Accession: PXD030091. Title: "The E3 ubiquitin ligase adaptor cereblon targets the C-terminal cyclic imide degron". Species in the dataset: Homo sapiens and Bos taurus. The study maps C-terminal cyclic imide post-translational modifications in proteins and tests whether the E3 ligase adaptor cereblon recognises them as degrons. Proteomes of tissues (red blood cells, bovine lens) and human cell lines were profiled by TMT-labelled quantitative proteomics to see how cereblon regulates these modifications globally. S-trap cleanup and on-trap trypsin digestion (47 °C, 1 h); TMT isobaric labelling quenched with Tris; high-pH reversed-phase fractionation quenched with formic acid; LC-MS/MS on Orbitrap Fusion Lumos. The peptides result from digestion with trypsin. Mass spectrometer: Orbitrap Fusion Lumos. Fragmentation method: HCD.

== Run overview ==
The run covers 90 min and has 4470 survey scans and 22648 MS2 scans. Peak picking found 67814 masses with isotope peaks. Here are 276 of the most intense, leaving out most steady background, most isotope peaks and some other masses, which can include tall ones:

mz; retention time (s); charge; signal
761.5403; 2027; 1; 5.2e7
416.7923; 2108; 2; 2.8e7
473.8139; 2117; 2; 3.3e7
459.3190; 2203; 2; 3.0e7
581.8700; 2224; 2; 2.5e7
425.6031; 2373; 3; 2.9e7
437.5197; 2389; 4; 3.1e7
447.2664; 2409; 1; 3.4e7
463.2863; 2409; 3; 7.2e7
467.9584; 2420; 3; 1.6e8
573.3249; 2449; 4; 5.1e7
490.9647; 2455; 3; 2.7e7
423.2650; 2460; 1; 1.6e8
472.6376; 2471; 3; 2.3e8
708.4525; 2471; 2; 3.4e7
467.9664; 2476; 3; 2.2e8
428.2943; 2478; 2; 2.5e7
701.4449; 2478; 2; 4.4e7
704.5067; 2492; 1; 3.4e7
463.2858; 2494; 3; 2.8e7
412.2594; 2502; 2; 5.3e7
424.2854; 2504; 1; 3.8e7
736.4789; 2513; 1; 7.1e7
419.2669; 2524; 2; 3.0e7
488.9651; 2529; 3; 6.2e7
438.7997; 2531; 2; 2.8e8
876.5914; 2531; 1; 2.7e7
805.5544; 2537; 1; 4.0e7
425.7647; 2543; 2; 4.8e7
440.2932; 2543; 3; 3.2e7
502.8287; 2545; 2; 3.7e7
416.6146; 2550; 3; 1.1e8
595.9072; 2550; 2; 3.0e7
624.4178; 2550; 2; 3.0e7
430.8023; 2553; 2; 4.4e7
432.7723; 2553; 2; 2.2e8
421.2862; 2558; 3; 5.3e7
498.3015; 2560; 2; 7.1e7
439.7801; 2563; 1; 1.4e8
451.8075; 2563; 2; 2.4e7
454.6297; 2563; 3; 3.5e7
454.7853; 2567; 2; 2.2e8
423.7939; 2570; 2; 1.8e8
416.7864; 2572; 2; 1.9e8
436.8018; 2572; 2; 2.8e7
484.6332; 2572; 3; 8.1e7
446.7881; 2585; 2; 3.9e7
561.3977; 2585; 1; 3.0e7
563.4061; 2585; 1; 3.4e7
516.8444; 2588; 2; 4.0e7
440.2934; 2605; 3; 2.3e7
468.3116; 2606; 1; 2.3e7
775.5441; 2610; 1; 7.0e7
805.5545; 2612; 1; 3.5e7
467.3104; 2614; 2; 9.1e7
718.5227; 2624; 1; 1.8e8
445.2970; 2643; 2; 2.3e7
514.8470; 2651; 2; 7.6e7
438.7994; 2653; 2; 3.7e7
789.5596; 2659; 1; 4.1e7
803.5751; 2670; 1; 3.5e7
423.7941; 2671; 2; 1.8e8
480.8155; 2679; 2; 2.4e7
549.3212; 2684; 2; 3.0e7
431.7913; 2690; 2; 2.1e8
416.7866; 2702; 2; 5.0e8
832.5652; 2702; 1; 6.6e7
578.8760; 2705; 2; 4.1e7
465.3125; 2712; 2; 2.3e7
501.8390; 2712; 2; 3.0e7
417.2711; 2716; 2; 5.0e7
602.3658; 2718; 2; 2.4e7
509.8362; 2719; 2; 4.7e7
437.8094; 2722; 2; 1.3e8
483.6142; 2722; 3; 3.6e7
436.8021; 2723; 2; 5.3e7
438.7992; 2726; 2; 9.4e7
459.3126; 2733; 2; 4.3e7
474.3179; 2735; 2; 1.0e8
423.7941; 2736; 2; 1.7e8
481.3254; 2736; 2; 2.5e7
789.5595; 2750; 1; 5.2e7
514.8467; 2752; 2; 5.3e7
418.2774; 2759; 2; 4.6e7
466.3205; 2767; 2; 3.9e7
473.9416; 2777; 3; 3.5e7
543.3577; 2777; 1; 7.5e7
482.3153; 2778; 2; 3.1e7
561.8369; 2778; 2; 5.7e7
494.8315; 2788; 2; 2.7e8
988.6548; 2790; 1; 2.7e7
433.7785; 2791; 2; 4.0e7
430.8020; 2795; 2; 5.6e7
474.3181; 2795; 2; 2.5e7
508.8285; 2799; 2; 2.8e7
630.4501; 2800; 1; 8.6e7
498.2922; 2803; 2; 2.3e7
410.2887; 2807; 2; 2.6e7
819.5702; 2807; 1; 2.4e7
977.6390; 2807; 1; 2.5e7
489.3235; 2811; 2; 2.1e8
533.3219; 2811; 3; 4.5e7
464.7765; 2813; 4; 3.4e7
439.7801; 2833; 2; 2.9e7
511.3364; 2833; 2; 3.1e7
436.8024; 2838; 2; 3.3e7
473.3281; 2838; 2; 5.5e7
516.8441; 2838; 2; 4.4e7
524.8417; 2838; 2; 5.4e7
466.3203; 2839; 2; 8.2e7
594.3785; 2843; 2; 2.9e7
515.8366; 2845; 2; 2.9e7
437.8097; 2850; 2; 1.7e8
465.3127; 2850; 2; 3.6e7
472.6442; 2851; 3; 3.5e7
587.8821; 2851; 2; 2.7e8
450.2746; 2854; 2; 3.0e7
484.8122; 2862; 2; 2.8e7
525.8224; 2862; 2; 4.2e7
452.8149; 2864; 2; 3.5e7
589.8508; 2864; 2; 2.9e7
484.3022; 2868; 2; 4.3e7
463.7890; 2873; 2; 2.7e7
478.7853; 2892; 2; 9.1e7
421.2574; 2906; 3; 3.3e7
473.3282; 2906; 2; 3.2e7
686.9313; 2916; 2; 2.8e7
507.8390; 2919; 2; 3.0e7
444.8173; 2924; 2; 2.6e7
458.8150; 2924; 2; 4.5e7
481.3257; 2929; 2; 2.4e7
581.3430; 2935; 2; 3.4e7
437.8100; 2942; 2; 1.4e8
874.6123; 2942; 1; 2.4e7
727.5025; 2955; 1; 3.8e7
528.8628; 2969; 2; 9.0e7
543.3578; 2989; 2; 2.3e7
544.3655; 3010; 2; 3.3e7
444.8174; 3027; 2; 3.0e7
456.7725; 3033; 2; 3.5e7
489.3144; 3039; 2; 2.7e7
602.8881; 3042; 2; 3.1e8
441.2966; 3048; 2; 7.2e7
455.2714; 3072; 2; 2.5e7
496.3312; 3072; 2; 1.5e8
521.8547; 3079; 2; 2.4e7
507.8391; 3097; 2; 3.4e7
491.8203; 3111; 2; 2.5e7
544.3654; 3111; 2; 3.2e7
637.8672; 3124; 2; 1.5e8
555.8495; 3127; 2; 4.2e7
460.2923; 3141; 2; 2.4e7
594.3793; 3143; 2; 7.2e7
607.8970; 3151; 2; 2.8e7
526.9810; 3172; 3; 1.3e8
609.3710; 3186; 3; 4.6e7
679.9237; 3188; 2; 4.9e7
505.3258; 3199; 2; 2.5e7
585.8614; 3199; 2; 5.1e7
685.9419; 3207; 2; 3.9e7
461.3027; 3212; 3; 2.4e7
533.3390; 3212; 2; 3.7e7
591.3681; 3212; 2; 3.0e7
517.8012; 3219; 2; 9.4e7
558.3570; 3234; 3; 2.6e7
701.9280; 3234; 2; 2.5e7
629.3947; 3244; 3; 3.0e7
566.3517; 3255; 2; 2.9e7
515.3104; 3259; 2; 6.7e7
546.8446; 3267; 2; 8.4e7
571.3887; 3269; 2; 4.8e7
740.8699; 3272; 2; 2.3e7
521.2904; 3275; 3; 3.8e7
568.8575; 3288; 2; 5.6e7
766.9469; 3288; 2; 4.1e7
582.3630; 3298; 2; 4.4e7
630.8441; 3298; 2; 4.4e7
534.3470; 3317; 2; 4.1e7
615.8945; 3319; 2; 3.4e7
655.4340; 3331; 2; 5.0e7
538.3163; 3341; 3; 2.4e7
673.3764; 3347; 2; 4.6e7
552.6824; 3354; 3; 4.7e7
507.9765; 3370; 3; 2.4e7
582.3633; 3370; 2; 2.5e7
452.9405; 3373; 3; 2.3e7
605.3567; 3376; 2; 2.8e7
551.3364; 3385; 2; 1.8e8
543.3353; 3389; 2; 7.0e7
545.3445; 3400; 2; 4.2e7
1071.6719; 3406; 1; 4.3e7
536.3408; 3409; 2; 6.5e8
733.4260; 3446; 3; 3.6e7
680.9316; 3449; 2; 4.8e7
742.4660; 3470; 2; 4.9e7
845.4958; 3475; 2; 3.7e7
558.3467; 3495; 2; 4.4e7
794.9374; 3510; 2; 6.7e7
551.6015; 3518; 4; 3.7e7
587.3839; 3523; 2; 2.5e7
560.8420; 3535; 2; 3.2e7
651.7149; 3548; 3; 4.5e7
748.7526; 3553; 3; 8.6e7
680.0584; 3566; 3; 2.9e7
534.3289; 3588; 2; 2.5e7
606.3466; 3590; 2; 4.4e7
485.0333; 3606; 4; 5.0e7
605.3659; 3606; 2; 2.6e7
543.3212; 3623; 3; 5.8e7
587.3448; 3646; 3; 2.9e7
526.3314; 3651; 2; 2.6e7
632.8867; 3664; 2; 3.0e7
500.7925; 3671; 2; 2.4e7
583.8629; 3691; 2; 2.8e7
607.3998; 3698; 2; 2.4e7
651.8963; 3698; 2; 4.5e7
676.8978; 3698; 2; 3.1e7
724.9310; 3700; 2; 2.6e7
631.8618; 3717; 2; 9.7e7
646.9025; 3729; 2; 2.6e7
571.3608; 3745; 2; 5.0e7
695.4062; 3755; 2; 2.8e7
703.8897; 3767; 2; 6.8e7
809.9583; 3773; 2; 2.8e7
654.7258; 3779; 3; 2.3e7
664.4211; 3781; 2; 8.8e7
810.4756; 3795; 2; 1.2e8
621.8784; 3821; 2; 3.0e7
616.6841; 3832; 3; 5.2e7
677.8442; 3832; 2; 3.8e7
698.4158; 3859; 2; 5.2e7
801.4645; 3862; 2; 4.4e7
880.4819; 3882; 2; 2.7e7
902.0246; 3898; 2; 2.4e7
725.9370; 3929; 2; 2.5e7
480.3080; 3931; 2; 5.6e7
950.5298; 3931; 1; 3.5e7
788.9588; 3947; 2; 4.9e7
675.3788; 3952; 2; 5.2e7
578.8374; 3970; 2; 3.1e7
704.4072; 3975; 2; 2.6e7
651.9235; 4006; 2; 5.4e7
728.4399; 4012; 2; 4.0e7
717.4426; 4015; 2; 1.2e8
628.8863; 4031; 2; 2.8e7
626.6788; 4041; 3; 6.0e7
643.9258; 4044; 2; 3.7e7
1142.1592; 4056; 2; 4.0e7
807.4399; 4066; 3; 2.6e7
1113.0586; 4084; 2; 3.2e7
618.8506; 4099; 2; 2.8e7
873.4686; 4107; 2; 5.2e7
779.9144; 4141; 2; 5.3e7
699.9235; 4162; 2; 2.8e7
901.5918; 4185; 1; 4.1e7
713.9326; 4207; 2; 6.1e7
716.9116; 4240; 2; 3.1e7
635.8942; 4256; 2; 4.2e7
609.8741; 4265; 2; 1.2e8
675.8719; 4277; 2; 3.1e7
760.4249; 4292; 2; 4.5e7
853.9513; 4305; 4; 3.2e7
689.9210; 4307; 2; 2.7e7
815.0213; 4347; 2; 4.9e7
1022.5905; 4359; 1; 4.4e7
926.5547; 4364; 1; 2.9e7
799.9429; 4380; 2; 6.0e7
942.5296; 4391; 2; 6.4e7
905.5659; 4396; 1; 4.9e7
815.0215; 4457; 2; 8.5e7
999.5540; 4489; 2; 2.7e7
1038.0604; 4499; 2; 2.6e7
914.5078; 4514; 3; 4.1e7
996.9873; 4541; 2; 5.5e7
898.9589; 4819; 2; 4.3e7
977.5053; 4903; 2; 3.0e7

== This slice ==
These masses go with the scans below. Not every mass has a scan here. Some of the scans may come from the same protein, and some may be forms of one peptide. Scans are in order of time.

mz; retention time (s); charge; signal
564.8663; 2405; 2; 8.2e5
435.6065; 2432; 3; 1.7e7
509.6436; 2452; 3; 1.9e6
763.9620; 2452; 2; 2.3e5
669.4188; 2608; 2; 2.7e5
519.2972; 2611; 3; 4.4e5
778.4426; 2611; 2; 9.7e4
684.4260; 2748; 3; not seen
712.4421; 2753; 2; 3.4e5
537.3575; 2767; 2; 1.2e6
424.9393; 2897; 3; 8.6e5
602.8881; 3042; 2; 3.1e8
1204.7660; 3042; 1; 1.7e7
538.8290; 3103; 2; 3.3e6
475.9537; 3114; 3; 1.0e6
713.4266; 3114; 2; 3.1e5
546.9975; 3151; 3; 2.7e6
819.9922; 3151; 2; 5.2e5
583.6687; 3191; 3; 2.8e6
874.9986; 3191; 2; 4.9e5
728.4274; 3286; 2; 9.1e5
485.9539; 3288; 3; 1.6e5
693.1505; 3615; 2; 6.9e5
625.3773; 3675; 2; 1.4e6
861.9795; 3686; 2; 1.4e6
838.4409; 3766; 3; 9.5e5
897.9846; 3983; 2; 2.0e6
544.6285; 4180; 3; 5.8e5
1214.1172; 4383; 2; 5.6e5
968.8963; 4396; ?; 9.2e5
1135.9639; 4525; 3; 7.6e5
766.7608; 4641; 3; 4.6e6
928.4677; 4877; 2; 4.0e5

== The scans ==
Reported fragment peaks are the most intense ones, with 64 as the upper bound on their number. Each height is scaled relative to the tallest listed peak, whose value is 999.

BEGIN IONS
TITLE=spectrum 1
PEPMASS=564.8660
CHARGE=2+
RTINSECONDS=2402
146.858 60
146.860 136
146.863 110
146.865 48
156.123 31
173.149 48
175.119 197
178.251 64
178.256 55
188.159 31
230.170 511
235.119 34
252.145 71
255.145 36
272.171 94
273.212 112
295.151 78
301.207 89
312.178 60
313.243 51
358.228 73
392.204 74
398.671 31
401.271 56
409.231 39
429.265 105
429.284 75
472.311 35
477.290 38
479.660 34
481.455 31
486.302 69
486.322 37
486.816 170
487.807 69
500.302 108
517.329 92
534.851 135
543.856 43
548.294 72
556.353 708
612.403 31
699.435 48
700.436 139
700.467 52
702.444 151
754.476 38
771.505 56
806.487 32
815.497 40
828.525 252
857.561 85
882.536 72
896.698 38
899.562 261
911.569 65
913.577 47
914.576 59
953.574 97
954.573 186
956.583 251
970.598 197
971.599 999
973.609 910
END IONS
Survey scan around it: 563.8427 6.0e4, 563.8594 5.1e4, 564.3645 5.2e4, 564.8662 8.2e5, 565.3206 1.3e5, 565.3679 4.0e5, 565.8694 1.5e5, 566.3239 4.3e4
Assignment: [TMT6plex]-AGAAK[TMT6plex]PR
Match confidence: 0.99
Not ruled out: nothing close
Protein: Histone H1.3 (H1-3, P16402)
Assigned peaks:
- 175.119: y1
- 230.170: tag ion
- 255.145: y2-NH3
- 272.171: y2
- 273.212: a1
- 301.207: b1
- 358.228: b2
- 401.271: a3
- 429.265: b3
- 429.284: b5 2+
- 472.311: a4
- 500.302: b4
- 556.353: prec-NH3 2+
- 612.403: y3-NH3
- 700.467: y4
- 754.476: y5-NH3
- 771.505: y5
- 828.525: y6
- 857.561: b5

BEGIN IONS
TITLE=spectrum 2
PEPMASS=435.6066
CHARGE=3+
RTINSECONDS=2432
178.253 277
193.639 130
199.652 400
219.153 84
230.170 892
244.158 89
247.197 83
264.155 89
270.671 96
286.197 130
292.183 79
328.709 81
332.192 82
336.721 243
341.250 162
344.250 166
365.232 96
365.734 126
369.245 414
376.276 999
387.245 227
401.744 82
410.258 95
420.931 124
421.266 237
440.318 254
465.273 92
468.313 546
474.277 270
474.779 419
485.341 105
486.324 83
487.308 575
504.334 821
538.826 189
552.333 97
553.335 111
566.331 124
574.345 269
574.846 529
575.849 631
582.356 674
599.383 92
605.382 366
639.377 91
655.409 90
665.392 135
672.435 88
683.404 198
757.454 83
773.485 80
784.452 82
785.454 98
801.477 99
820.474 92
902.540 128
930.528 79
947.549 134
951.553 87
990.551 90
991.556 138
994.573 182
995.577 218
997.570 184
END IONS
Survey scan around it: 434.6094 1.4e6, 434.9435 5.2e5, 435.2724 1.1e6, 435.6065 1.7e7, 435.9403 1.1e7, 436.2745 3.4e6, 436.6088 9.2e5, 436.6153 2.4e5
Assignment: not identified

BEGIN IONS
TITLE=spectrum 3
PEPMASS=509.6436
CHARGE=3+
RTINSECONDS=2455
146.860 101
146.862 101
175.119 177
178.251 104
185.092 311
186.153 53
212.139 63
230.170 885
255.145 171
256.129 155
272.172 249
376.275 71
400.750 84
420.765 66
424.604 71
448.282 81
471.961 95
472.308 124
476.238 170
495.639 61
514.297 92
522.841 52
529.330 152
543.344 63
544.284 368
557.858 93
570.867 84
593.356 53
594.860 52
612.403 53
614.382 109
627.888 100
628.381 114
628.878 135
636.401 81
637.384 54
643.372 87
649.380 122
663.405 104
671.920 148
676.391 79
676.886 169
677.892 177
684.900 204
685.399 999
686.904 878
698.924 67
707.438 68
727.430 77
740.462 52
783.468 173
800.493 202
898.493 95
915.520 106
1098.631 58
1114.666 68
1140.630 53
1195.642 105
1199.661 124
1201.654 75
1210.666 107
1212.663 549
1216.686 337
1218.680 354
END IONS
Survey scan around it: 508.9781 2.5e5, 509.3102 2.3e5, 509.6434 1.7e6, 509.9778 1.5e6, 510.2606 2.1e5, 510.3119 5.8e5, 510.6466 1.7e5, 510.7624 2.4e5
Assignment: [Acetyl]-AAANK[TMT6plex]GNK[TMT6plex]PR
Match confidence: 0.99
Not ruled out: nothing close
Protein: Adipose-secreted signaling protein (ADISSP, Q9GZN8)
Assigned peaks:
- 175.119: y1
- 185.092: b2
- 230.170: tag ion
- 255.145: y2-NH3
- 256.129: b3
- 272.172: y2
- 400.750: y5 2+
- 424.604: y7 3+
- 448.282: y8 3+
- 471.961: y9 3+
- 529.330: internal NK[TMT6plex]G
- 543.344: internal ANK[TMT6plex]
- 570.867: y6-NH3 2+
- 612.403: y3-NH3
- 614.382: internal AANK[TMT6plex]
- 627.888: y7-NH3 2+
- 628.381: b8 2+
- 628.878: b8 2+ M+1
- 636.401: y7 2+
- 643.372: internal NK[TMT6plex]GN
- 663.405: y8-NH3 2+
- 671.920: y8 2+
- 698.924: y9-NH3 2+
- 707.438: y9 2+
- 727.430: b5
- 783.468: y5-NH3
- 800.493: y5
- 898.493: b7

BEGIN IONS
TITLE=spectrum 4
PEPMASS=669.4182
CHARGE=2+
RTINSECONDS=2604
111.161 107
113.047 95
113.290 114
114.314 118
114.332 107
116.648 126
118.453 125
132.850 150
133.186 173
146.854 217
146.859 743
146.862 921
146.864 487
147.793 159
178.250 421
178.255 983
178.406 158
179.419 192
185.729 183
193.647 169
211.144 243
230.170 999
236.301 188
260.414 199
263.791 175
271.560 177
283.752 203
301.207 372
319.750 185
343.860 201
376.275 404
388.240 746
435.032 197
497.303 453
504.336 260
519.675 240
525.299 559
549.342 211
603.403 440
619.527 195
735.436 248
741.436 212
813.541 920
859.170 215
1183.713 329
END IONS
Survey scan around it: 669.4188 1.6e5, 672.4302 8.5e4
Assignment: [TMT6plex]-ASHPIVQK[TMT6plex]
Match confidence: 0.99
Not ruled out: nothing close
Protein: Midasin (MDN1, Q9NU22)
Assigned peaks:
- 230.170: tag ion
- 301.207: b1
- 376.275: y1
- 388.240: b2
- 497.303: a3
- 504.336: y2
- 525.299: b3
- 603.403: y3
- 735.436: b5
- 813.541: y5

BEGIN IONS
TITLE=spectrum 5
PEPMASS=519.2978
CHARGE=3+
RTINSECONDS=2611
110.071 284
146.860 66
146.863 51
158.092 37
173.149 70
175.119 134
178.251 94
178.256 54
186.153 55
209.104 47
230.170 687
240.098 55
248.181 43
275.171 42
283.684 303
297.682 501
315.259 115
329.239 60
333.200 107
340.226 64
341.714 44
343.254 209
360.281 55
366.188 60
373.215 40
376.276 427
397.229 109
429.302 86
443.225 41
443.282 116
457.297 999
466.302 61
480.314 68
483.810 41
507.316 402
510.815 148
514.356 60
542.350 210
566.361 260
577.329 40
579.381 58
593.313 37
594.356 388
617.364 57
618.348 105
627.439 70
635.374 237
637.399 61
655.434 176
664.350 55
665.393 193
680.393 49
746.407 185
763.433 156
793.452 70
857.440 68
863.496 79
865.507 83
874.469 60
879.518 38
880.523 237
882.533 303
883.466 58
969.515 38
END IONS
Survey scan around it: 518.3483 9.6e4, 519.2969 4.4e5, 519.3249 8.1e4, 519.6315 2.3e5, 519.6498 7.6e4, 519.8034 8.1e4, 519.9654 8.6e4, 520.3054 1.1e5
Assignment: [TMT6plex]-LNHAQQQMK[TMT6plex]
Match confidence: 0.99
Not ruled out: nothing close
Protein: Midasin (MDN1, Q9NU22)
Assigned peaks:
- 110.071: immonium H
- 209.104: internal HA
- 230.170: tag ion
- 297.682: b3 2+
- 315.259: a1
- 333.200: b4 2+
- 343.254: b1
- 376.276: y1
- 397.229: b5 2+
- 429.302: a2
- 457.297: b2
- 507.316: y2
- 566.361: a3
- 577.329: b3-NH3
- 594.356: b3
- 617.364: y3-H2O
- 618.348: y3-NH3
- 635.374: y3
- 637.399: a4
- 665.393: b4
- 746.407: y4-NH3
- 763.433: y4
- 793.452: b5
- 874.469: y5-NH3

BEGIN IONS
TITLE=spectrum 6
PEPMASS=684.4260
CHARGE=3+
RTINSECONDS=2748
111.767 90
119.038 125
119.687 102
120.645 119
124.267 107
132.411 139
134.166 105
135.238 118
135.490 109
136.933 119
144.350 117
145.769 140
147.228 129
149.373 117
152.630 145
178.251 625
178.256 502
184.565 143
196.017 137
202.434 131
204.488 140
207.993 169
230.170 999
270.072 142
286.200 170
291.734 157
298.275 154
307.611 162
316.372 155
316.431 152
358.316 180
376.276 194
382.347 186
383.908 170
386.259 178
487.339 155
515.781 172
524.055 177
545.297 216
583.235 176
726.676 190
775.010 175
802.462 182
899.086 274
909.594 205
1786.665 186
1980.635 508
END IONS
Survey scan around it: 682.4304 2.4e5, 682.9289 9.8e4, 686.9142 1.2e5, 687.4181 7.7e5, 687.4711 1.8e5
Assignment: not identified

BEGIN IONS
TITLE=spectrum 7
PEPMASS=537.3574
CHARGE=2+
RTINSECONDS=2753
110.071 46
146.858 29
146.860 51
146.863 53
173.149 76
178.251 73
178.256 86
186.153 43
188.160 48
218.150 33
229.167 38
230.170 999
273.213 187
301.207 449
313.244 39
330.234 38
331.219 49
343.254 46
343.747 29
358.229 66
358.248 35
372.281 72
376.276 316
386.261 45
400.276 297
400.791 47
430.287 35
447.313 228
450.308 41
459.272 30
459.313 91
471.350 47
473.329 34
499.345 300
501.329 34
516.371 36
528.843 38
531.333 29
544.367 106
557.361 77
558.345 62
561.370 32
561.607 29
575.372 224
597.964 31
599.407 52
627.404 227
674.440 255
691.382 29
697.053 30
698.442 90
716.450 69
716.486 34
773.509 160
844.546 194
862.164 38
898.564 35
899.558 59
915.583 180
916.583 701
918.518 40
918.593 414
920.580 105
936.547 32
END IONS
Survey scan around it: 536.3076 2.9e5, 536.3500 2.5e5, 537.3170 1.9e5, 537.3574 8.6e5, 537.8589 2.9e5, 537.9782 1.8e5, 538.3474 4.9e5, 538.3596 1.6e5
Assignment: unknown

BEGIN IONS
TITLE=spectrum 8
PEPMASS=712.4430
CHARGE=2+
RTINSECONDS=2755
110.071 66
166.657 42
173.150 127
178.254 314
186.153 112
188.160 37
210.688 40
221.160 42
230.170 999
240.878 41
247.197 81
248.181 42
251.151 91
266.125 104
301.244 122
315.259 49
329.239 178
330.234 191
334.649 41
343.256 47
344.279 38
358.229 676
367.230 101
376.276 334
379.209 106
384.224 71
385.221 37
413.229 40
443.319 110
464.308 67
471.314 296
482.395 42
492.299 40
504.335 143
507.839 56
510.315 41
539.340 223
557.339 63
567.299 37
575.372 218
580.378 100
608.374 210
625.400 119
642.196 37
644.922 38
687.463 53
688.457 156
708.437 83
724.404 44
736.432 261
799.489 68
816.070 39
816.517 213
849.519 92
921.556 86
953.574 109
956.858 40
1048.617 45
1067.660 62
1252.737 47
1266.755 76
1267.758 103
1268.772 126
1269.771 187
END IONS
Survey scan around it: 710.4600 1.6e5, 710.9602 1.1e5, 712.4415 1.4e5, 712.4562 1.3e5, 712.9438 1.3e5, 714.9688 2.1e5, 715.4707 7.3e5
Assignment: [TMT6plex]-QIHQIAQK[TMT6plex]
Match confidence: 0.99
Not ruled out: nothing close
Protein: NF-kappa-B-repressing factor (NKRF, O15226)
Assigned peaks:
- 110.071: immonium H
- 230.170: tag ion
- 251.151: internal IH
- 266.125: internal HQ
- 330.234: a1
- 358.229: b1
- 376.276: y1
- 379.209: internal IHQ
- 443.319: a2
- 471.314: b2
- 492.299: internal IHQI
- 504.335: y2
- 575.372: y3
- 580.378: a3
- 608.374: b3
- 688.457: y4
- 708.437: a4
- 736.432: b4
- 799.489: y5-NH3
- 816.517: y5
- 849.519: b5
- 953.574: y6
- 1048.617: b7

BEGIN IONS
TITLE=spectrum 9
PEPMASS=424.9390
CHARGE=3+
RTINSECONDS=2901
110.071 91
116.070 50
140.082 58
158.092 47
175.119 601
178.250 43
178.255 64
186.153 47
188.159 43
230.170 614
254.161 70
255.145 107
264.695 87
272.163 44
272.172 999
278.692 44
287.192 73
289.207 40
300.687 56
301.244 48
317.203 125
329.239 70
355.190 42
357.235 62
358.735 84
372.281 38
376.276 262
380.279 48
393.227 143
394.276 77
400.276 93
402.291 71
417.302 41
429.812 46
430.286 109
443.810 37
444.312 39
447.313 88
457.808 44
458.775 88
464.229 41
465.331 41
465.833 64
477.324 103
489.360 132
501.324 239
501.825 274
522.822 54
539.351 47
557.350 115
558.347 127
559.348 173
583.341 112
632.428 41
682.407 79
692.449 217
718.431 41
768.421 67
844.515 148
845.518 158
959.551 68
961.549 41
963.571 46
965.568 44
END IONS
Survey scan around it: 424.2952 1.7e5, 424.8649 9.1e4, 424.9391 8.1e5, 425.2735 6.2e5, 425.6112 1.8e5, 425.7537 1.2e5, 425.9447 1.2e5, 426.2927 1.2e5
Assignment: unidentified

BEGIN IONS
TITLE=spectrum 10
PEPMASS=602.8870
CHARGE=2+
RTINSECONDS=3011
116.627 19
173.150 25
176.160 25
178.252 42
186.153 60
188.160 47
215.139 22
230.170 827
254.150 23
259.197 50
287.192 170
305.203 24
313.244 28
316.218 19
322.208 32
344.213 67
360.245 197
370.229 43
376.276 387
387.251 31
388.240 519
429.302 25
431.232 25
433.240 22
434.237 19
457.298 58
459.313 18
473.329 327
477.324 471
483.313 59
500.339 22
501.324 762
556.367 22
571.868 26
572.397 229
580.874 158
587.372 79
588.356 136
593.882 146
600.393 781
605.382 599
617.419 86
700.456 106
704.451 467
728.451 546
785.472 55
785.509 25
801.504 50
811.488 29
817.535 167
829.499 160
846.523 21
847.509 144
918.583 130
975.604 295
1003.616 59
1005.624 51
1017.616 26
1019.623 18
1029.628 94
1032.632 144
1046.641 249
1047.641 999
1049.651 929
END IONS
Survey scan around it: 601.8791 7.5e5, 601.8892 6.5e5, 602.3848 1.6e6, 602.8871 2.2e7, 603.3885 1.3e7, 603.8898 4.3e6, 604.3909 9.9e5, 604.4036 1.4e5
Assignment: [TMT6plex]-GTLVQTK[TMT6plex]
Match confidence: 0.99
Not ruled out: nothing close
Protein: Histone H1.3 (H1-3, P16402) (or a close relative)
Assigned peaks:
- 215.139: internal TL
- 230.170: tag ion
- 259.197: a1
- 287.192: b1
- 344.213: y4-NH3 2+
- 360.245: a2
- 370.229: b2-H2O
- 376.276: y1
- 388.240: b2
- 459.313: y2-H2O
- 473.329: a3
- 477.324: y2
- 483.313: b3-H2O
- 501.324: b3
- 572.397: a4
- 587.372: y3-H2O
- 588.356: y3-NH3
- 593.882: prec-H2O 2+
- 600.393: b4
- 605.382: y3
- 700.456: a5
- 704.451: y4
- 728.451: b5
- 801.504: a6
- 811.488: b6-H2O
- 817.535: y5
- 829.499: b6
- 918.583: y6

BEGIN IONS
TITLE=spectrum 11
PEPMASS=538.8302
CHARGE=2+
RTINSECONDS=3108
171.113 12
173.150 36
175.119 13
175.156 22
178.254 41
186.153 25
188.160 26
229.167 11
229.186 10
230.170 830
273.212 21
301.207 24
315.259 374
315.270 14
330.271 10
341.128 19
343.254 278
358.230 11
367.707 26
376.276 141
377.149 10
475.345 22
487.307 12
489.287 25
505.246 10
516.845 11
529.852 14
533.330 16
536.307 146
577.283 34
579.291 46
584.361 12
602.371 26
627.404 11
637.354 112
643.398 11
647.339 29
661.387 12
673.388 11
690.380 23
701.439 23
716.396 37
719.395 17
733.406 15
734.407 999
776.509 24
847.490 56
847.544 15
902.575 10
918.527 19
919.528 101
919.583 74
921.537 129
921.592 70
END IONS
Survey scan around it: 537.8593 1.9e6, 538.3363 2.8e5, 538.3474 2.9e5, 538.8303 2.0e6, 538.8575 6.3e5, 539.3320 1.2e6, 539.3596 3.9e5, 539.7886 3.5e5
Assignment: no confident match

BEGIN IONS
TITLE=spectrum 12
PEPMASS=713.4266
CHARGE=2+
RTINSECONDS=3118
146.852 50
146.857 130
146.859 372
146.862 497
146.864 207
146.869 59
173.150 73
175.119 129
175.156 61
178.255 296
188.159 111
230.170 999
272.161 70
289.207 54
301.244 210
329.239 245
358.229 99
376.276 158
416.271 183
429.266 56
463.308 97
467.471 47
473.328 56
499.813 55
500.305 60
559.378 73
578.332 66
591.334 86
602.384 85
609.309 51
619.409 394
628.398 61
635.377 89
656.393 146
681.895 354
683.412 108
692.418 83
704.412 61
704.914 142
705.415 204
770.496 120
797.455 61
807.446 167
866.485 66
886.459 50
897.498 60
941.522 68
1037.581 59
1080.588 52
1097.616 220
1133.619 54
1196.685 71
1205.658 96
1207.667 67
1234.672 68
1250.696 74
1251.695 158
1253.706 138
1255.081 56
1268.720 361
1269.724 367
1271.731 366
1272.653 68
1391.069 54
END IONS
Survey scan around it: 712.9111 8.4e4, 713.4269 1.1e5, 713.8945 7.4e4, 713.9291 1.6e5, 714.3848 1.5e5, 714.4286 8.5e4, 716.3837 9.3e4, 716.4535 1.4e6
Assignment: [TMT6plex]-VSIYDSK[TMT6plex]R
Match confidence: 0.99
Not ruled out: nothing close
Protein: Double-stranded RNA-specific adenosine deaminase (ADAR, P55265)
Assigned peaks:
- 175.119: y1
- 230.170: tag ion
- 301.244: a1
- 329.239: b1
- 416.271: b2
- 602.384: y3-NH3
- 619.409: y3
- 692.418: b4
- 704.914: prec-NH3 2+
- 705.415: prec-NH3 2+ M+1
- 807.446: b5
- 897.498: y5
- 1080.588: y7-NH3
- 1097.616: y7

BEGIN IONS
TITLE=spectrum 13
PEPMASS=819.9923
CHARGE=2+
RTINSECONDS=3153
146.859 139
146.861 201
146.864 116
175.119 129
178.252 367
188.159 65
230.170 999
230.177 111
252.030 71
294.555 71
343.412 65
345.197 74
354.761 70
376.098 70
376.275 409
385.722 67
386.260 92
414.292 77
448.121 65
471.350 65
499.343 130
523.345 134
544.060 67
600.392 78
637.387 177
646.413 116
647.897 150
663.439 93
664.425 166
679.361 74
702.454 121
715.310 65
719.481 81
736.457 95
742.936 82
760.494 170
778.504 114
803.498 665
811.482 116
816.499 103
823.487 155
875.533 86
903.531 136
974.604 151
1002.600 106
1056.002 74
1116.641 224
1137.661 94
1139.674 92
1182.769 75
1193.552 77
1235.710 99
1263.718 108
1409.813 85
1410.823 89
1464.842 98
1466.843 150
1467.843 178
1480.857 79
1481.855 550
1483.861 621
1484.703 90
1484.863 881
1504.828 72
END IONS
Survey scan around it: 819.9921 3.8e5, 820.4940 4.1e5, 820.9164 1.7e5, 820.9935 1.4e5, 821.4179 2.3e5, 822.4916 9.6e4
Assignment: [TMT6plex]-DK[TMT6plex]NSVNFK[TMT6plex]
Match confidence: 0.99
Not ruled out: nothing close
Protein: X-ray repair cross-complementing protein 6 (XRCC6, P12956)
Assigned peaks:
- 230.170: tag ion
- 345.197: b1
- 376.275: y1
- 523.345: y2
- 637.387: y3
- 647.897: y7 2+
- 702.454: b2
- 736.457: y4
- 811.482: prec-NH3 2+
- 816.499: b3
- 823.487: y5
- 875.533: a4
- 903.531: b4
- 974.604: a5
- 1002.600: b5
- 1116.641: b6
- 1235.710: a7
- 1263.718: b7

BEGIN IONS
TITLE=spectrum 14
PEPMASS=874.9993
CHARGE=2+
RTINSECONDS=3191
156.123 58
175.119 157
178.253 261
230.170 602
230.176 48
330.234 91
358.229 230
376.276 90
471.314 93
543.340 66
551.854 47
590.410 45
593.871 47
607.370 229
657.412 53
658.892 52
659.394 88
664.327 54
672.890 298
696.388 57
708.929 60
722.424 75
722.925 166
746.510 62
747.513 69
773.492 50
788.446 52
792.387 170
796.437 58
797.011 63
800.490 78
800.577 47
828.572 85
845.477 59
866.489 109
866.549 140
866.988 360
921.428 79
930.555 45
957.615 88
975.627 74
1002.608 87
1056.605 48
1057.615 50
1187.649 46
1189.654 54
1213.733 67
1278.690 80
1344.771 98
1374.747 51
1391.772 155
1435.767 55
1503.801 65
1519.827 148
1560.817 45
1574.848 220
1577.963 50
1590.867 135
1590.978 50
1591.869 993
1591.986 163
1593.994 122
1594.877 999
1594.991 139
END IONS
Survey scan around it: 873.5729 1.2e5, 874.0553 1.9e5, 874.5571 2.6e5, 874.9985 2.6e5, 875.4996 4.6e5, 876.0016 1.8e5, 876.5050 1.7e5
Assignment: [TMT6plex]-QLK[TMT6plex]EQQMVMR
Match confidence: 0.99
Not ruled out: nothing close
Protein: Protein transport protein Sec61 subunit alpha isoform 1 (SEC61A1, P61619) (or a close relative)
Assigned peaks:
- 175.119: y1
- 230.170: tag ion
- 330.234: a1
- 358.229: b1
- 471.314: b2
- 543.340: b5 2+
- 607.370: b6 2+
- 664.327: y5
- 672.890: b7 2+
- 696.388: y9 2+
- 722.424: b8 2+
- 792.387: y6
- 800.577: a3
- 828.572: b3
- 866.489: prec-NH3 2+
- 921.428: y7
- 957.615: b4
- 1213.733: b6
- 1278.690: y8
- 1344.771: b7
- 1374.747: y9-NH3
- 1391.772: y9

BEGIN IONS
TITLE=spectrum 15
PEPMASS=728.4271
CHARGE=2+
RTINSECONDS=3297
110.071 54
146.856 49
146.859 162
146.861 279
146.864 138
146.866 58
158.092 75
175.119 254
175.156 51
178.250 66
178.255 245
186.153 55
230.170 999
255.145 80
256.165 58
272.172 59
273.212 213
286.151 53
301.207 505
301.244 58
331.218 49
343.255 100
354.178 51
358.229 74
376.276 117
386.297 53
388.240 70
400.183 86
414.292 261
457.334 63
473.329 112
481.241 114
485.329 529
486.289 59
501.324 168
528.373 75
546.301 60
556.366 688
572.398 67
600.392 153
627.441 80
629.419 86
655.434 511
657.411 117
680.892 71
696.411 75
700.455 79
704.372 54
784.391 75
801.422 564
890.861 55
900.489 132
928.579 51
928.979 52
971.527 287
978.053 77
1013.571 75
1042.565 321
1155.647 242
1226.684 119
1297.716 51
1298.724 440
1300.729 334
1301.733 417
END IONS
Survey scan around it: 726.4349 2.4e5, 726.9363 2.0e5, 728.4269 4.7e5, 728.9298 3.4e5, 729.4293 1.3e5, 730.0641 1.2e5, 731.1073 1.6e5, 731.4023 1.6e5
Assignment: [TMT6plex]-ALAAVPSAGSVQR
Match confidence: 0.98
Not ruled out: nothing close
Protein: Protein scribble homolog (SCRIB, Q14160)
Assigned peaks:
- 158.092: y1-NH3
- 175.119: y1
- 230.170: tag ion
- 256.165: internal LAA
- 273.212: a1
- 286.151: y2-NH3
- 301.207: b1
- 386.297: a2
- 400.183: internal PSAGS
- 414.292: b2
- 457.334: a3
- 485.329: b3
- 528.373: a4
- 546.301: y5
- 556.366: b4
- 627.441: a5
- 655.434: b5
- 704.372: y7
- 784.391: y8-NH3
- 801.422: y8
- 900.489: y9
- 971.527: y10
- 1042.565: y11
- 1155.647: y12

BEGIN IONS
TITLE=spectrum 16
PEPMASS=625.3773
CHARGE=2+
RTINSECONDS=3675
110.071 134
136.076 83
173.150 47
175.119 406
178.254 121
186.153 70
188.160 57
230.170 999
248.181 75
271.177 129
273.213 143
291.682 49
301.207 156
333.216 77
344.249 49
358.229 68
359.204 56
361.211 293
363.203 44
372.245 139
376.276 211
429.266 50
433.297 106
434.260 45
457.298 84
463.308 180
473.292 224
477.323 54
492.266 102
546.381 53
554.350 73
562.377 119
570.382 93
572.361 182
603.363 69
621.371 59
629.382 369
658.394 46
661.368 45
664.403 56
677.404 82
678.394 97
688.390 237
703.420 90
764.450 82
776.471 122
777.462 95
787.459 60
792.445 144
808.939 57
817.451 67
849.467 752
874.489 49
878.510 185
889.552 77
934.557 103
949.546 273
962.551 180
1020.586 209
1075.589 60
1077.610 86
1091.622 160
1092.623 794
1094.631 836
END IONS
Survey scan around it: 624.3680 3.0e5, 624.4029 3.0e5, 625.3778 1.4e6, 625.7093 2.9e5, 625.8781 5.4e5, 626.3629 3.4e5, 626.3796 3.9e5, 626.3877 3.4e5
Assignment: [TMT6plex]-AATVGYGILR
Match confidence: 0.99
Not ruled out: nothing close
Protein: Isoaspartyl peptidase/L-asparaginase (ASRGL1, Q7L266)
Assigned peaks:
- 136.076: immonium Y
- 175.119: y1
- 230.170: tag ion
- 271.177: y2-NH3
- 273.213: a1
- 301.207: b1
- 344.249: a2
- 372.245: b2
- 473.292: b3
- 554.350: b4-H2O
- 572.361: b4
- 621.371: y5
- 629.382: b5
- 661.368: y6-NH3
- 678.394: y6
- 764.450: a6
- 777.462: y7
- 792.445: b6
- 849.467: b7
- 878.510: y8
- 934.557: a8
- 949.546: y9
- 962.551: b8

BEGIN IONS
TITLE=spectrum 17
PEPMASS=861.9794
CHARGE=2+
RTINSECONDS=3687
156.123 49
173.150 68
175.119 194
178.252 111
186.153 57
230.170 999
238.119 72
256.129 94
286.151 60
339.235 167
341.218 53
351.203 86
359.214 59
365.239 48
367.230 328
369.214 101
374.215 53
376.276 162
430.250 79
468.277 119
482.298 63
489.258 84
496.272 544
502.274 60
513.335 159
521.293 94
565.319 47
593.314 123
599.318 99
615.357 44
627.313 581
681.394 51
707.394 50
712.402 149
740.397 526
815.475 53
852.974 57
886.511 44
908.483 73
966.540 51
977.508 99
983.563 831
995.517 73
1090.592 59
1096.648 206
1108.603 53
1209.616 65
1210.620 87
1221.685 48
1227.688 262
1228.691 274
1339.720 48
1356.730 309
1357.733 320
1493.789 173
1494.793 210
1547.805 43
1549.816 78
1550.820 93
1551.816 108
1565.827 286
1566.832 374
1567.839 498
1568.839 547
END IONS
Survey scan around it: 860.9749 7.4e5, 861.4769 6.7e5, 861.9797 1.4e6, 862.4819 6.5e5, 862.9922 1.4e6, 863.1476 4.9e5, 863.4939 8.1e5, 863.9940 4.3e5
Assignment: [TMT6plex]-HEMLPASLIQAQR
Match confidence: 0.99
Not ruled out: nothing close
Protein: 6-phosphogluconate dehydrogenase, decarboxylating (PGD, P52209)
Assigned peaks:
- 175.119: y1
- 230.170: tag ion
- 238.119: internal PAS-H2O
- 256.129: internal PAS
- 286.151: y2-NH3
- 339.235: a1
- 367.230: b1
- 369.214: internal LPAS
- 374.215: y3
- 468.277: a2
- 482.298: internal PASLI
- 489.258: b7-H2O 2+
- 496.272: b2
- 502.274: y4
- 599.318: a3
- 615.357: y5
- 627.313: b3
- 712.402: a4
- 740.397: b4
- 815.475: y7
- 852.974: prec-H2O 2+
- 886.511: y8
- 908.483: b6
- 966.540: y9-NH3
- 977.508: b7-H2O
- 983.563: y9
- 995.517: b7
- 1090.592: b8-H2O
- 1096.648: y10
- 1108.603: b8
- 1221.685: b9
- 1227.688: y11
- 1228.691: y11 M+1
- 1356.730: y12
- 1357.733: y12 M+1

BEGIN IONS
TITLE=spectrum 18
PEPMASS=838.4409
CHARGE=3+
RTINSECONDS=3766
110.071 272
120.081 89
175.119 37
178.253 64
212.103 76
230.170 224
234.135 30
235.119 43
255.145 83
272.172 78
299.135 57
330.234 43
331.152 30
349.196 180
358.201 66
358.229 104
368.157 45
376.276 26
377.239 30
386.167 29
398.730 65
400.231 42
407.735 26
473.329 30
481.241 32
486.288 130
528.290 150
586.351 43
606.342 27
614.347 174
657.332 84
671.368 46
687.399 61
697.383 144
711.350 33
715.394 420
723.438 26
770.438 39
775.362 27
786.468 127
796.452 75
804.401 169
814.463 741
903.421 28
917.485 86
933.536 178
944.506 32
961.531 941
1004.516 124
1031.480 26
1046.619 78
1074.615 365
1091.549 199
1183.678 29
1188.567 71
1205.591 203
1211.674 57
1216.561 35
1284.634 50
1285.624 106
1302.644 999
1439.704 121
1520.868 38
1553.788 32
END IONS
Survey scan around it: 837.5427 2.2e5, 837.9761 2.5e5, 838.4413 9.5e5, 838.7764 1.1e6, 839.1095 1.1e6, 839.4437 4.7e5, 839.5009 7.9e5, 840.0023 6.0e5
Assignment: [TMT6plex]-QQQTVFIHPNSSLFEQQPR
Match confidence: 0.99
Not ruled out: nothing close
Protein: Pre-mRNA-splicing factor ATP-dependent RNA helicase DHX16 (DHX16, O60231)
Assigned peaks:
- 110.071: immonium H
- 120.081: immonium F
- 175.119: y1
- 212.103: internal PN
- 230.170: tag ion
- 235.119: internal HP
- 255.145: y2-NH3
- 272.172: y2
- 299.135: internal PNS
- 330.234: a1
- 358.229: b1
- 368.157: internal EQQ-H2O
- 386.167: internal EQQ
- 400.231: y3
- 486.288: b2
- 528.290: y4
- 586.351: a3
- 606.342: b8 2+
- 614.347: b3
- 657.332: y5
- 687.399: a4
- 697.383: b4-H2O
- 711.350: y12-H2O 2+
- 715.394: b4
- 786.468: a5
- 796.452: b5-H2O
- 804.401: y6
- 814.463: b5
- 917.485: y7
- 933.536: a6
- 944.506: b6-NH3
- 961.531: b6
- 1004.516: y8
- 1046.619: a7
- 1074.615: b7
- 1091.549: y9
- 1183.678: a8
- 1188.567: y10-NH3
- 1205.591: y10
- 1211.674: b8
- 1284.634: y11-H2O
- 1285.624: y11-NH3
- 1302.644: y11
- 1439.704: y12

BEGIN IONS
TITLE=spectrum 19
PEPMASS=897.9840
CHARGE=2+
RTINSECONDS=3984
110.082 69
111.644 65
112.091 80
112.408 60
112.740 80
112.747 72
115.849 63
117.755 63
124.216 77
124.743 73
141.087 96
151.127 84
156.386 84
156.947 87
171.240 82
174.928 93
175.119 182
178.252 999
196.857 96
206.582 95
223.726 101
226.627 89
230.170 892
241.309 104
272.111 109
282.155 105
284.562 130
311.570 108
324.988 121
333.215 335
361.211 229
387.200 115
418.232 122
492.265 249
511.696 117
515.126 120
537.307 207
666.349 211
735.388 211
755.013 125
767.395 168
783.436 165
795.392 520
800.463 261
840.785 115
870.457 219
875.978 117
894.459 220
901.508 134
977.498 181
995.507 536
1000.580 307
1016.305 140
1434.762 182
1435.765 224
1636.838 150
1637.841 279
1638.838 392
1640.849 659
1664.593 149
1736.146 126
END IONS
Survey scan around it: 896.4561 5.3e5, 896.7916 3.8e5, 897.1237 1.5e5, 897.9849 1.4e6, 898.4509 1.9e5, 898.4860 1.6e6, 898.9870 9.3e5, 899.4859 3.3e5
Assignment: [TMT6plex]-MGFTEVTPVTGASLR
Match confidence: 0.99
Not ruled out: nothing close
Protein: Double-stranded RNA-specific adenosine deaminase (ADAR, P55265)
Assigned peaks:
- 175.119: y1
- 230.170: tag ion
- 333.215: a1
- 361.211: b1
- 418.232: b2
- 537.307: a3
- 666.349: b4
- 767.395: a5
- 783.436: y8-NH3
- 795.392: b5
- 800.463: y8
- 894.459: b6
- 901.508: y9
- 977.498: b7-H2O
- 995.507: b7
- 1000.580: y10
- 1434.762: y14
- 1435.765: y14 M+1

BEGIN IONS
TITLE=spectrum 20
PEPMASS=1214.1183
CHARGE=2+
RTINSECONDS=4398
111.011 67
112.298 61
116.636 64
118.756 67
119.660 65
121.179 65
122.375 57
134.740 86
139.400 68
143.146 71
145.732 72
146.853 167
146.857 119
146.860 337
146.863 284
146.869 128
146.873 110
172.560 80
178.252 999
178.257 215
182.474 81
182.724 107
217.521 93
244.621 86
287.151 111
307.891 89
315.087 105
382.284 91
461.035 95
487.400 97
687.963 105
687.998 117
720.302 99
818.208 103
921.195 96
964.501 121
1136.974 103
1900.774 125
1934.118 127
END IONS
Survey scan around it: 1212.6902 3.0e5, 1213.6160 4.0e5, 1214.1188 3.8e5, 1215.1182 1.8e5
Assignment: no peptide assigned

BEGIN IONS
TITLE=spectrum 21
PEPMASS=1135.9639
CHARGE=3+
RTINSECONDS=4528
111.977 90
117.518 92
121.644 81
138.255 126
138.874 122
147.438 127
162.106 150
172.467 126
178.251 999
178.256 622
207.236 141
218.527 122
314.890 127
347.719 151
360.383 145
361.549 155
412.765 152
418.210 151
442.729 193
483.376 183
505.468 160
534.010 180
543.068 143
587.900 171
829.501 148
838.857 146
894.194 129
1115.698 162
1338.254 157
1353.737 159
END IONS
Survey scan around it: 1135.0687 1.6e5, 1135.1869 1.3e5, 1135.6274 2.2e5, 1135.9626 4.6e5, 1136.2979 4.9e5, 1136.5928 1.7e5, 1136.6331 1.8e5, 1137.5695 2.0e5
Assignment: no peptide assigned

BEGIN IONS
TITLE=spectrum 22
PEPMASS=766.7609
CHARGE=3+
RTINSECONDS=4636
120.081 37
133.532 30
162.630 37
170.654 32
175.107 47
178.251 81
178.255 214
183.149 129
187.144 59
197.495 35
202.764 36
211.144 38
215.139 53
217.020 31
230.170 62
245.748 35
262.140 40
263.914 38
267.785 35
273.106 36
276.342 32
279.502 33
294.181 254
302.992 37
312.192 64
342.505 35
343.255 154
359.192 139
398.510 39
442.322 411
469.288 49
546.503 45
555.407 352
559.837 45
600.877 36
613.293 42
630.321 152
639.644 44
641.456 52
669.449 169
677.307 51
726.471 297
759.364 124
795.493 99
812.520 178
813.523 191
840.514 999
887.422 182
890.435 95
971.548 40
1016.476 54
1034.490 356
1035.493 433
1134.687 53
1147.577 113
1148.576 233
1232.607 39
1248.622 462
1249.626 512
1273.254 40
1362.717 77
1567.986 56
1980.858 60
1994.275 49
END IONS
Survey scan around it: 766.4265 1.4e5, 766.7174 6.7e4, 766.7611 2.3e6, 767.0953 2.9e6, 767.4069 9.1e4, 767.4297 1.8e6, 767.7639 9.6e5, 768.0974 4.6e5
Assignment: none found

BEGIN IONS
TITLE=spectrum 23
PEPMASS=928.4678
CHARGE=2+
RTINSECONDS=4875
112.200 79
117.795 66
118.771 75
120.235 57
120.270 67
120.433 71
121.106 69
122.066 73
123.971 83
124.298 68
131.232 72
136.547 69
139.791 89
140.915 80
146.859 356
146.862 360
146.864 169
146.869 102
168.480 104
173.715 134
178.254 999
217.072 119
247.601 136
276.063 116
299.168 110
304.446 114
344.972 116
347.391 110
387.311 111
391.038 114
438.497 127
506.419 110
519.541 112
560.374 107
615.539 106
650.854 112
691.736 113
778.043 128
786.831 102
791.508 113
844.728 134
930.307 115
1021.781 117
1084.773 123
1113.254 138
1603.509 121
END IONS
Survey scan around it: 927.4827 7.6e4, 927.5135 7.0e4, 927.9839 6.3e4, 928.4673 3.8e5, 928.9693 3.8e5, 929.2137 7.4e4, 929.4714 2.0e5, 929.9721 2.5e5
Assignment: unidentified

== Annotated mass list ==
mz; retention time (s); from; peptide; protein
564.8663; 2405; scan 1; [TMT6plex]-AGAAK[TMT6plex]PR; H1-3
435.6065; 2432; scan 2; unknown; -
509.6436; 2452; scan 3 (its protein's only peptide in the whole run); [Acetyl]-AAANK[TMT6plex]GNK[TMT6plex]PR; ADISSP (rests on one peptide)
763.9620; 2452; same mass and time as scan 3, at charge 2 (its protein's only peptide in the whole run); [Acetyl]-AAANK[TMT6plex]GNK[TMT6plex]PR; ADISSP (rests on one peptide)
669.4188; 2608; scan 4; [TMT6plex]-ASHPIVQK[TMT6plex]; MDN1
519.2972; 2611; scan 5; [TMT6plex]-LNHAQQQMK[TMT6plex]; MDN1
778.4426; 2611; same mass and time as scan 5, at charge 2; [TMT6plex]-LNHAQQQMK[TMT6plex]; MDN1
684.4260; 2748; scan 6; unknown; -
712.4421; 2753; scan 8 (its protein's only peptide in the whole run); [TMT6plex]-QIHQIAQK[TMT6plex]; NKRF (rests on one peptide)
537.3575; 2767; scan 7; unknown; -
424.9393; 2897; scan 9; unknown; -
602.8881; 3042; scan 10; [TMT6plex]-GTLVQTK[TMT6plex]; H1-3 (or a close relative)
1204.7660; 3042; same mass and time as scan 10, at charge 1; [TMT6plex]-GTLVQTK[TMT6plex]; H1-3 (or a close relative)
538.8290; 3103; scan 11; unknown; -
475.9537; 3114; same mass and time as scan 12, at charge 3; [TMT6plex]-VSIYDSK[TMT6plex]R; ADAR
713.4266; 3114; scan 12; [TMT6plex]-VSIYDSK[TMT6plex]R; ADAR
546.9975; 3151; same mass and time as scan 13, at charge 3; [TMT6plex]-DK[TMT6plex]NSVNFK[TMT6plex]; XRCC6
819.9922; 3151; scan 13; [TMT6plex]-DK[TMT6plex]NSVNFK[TMT6plex]; XRCC6
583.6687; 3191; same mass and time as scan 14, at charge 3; [TMT6plex]-QLK[TMT6plex]EQQMVMR; SEC61A1 (or a close relative)
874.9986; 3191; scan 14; [TMT6plex]-QLK[TMT6plex]EQQMVMR; SEC61A1 (or a close relative)
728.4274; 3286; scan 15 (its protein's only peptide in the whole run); [TMT6plex]-ALAAVPSAGSVQR; SCRIB (rests on one peptide)
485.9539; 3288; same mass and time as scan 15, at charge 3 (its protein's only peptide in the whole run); [TMT6plex]-ALAAVPSAGSVQR; SCRIB (rests on one peptide)
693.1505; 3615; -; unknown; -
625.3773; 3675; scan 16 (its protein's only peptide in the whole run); [TMT6plex]-AATVGYGILR; ASRGL1 (rests on one peptide)
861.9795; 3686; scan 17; [TMT6plex]-HEMLPASLIQAQR; PGD
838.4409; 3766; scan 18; [TMT6plex]-QQQTVFIHPNSSLFEQQPR; DHX16
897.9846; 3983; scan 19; [TMT6plex]-MGFTEVTPVTGASLR; ADAR
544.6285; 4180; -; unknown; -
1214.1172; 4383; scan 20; unknown; -
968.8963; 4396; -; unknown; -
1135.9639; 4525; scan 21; unknown; -
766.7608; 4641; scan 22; unknown; -
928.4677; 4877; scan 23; unknown; -

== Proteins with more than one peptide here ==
- Scans 1 and 10: 2 peptides of Histone H1.3 (H1-3, P16402). These scans cover residues 92-98 and 124-130 of its 221 residues. 1 of the peptides could also come from a close relative.
- Scans 4 and 5: 2 peptides of Midasin (MDN1, Q9NU22). These scans cover residues 800-808 and 1001-1008 of its 5596 residues.
- Scans 12 and 19: 2 peptides of Double-stranded RNA-specific adenosine deaminase (ADAR, P55265). These scans cover residues 802-816 and 1109-1116 of its 1226 residues.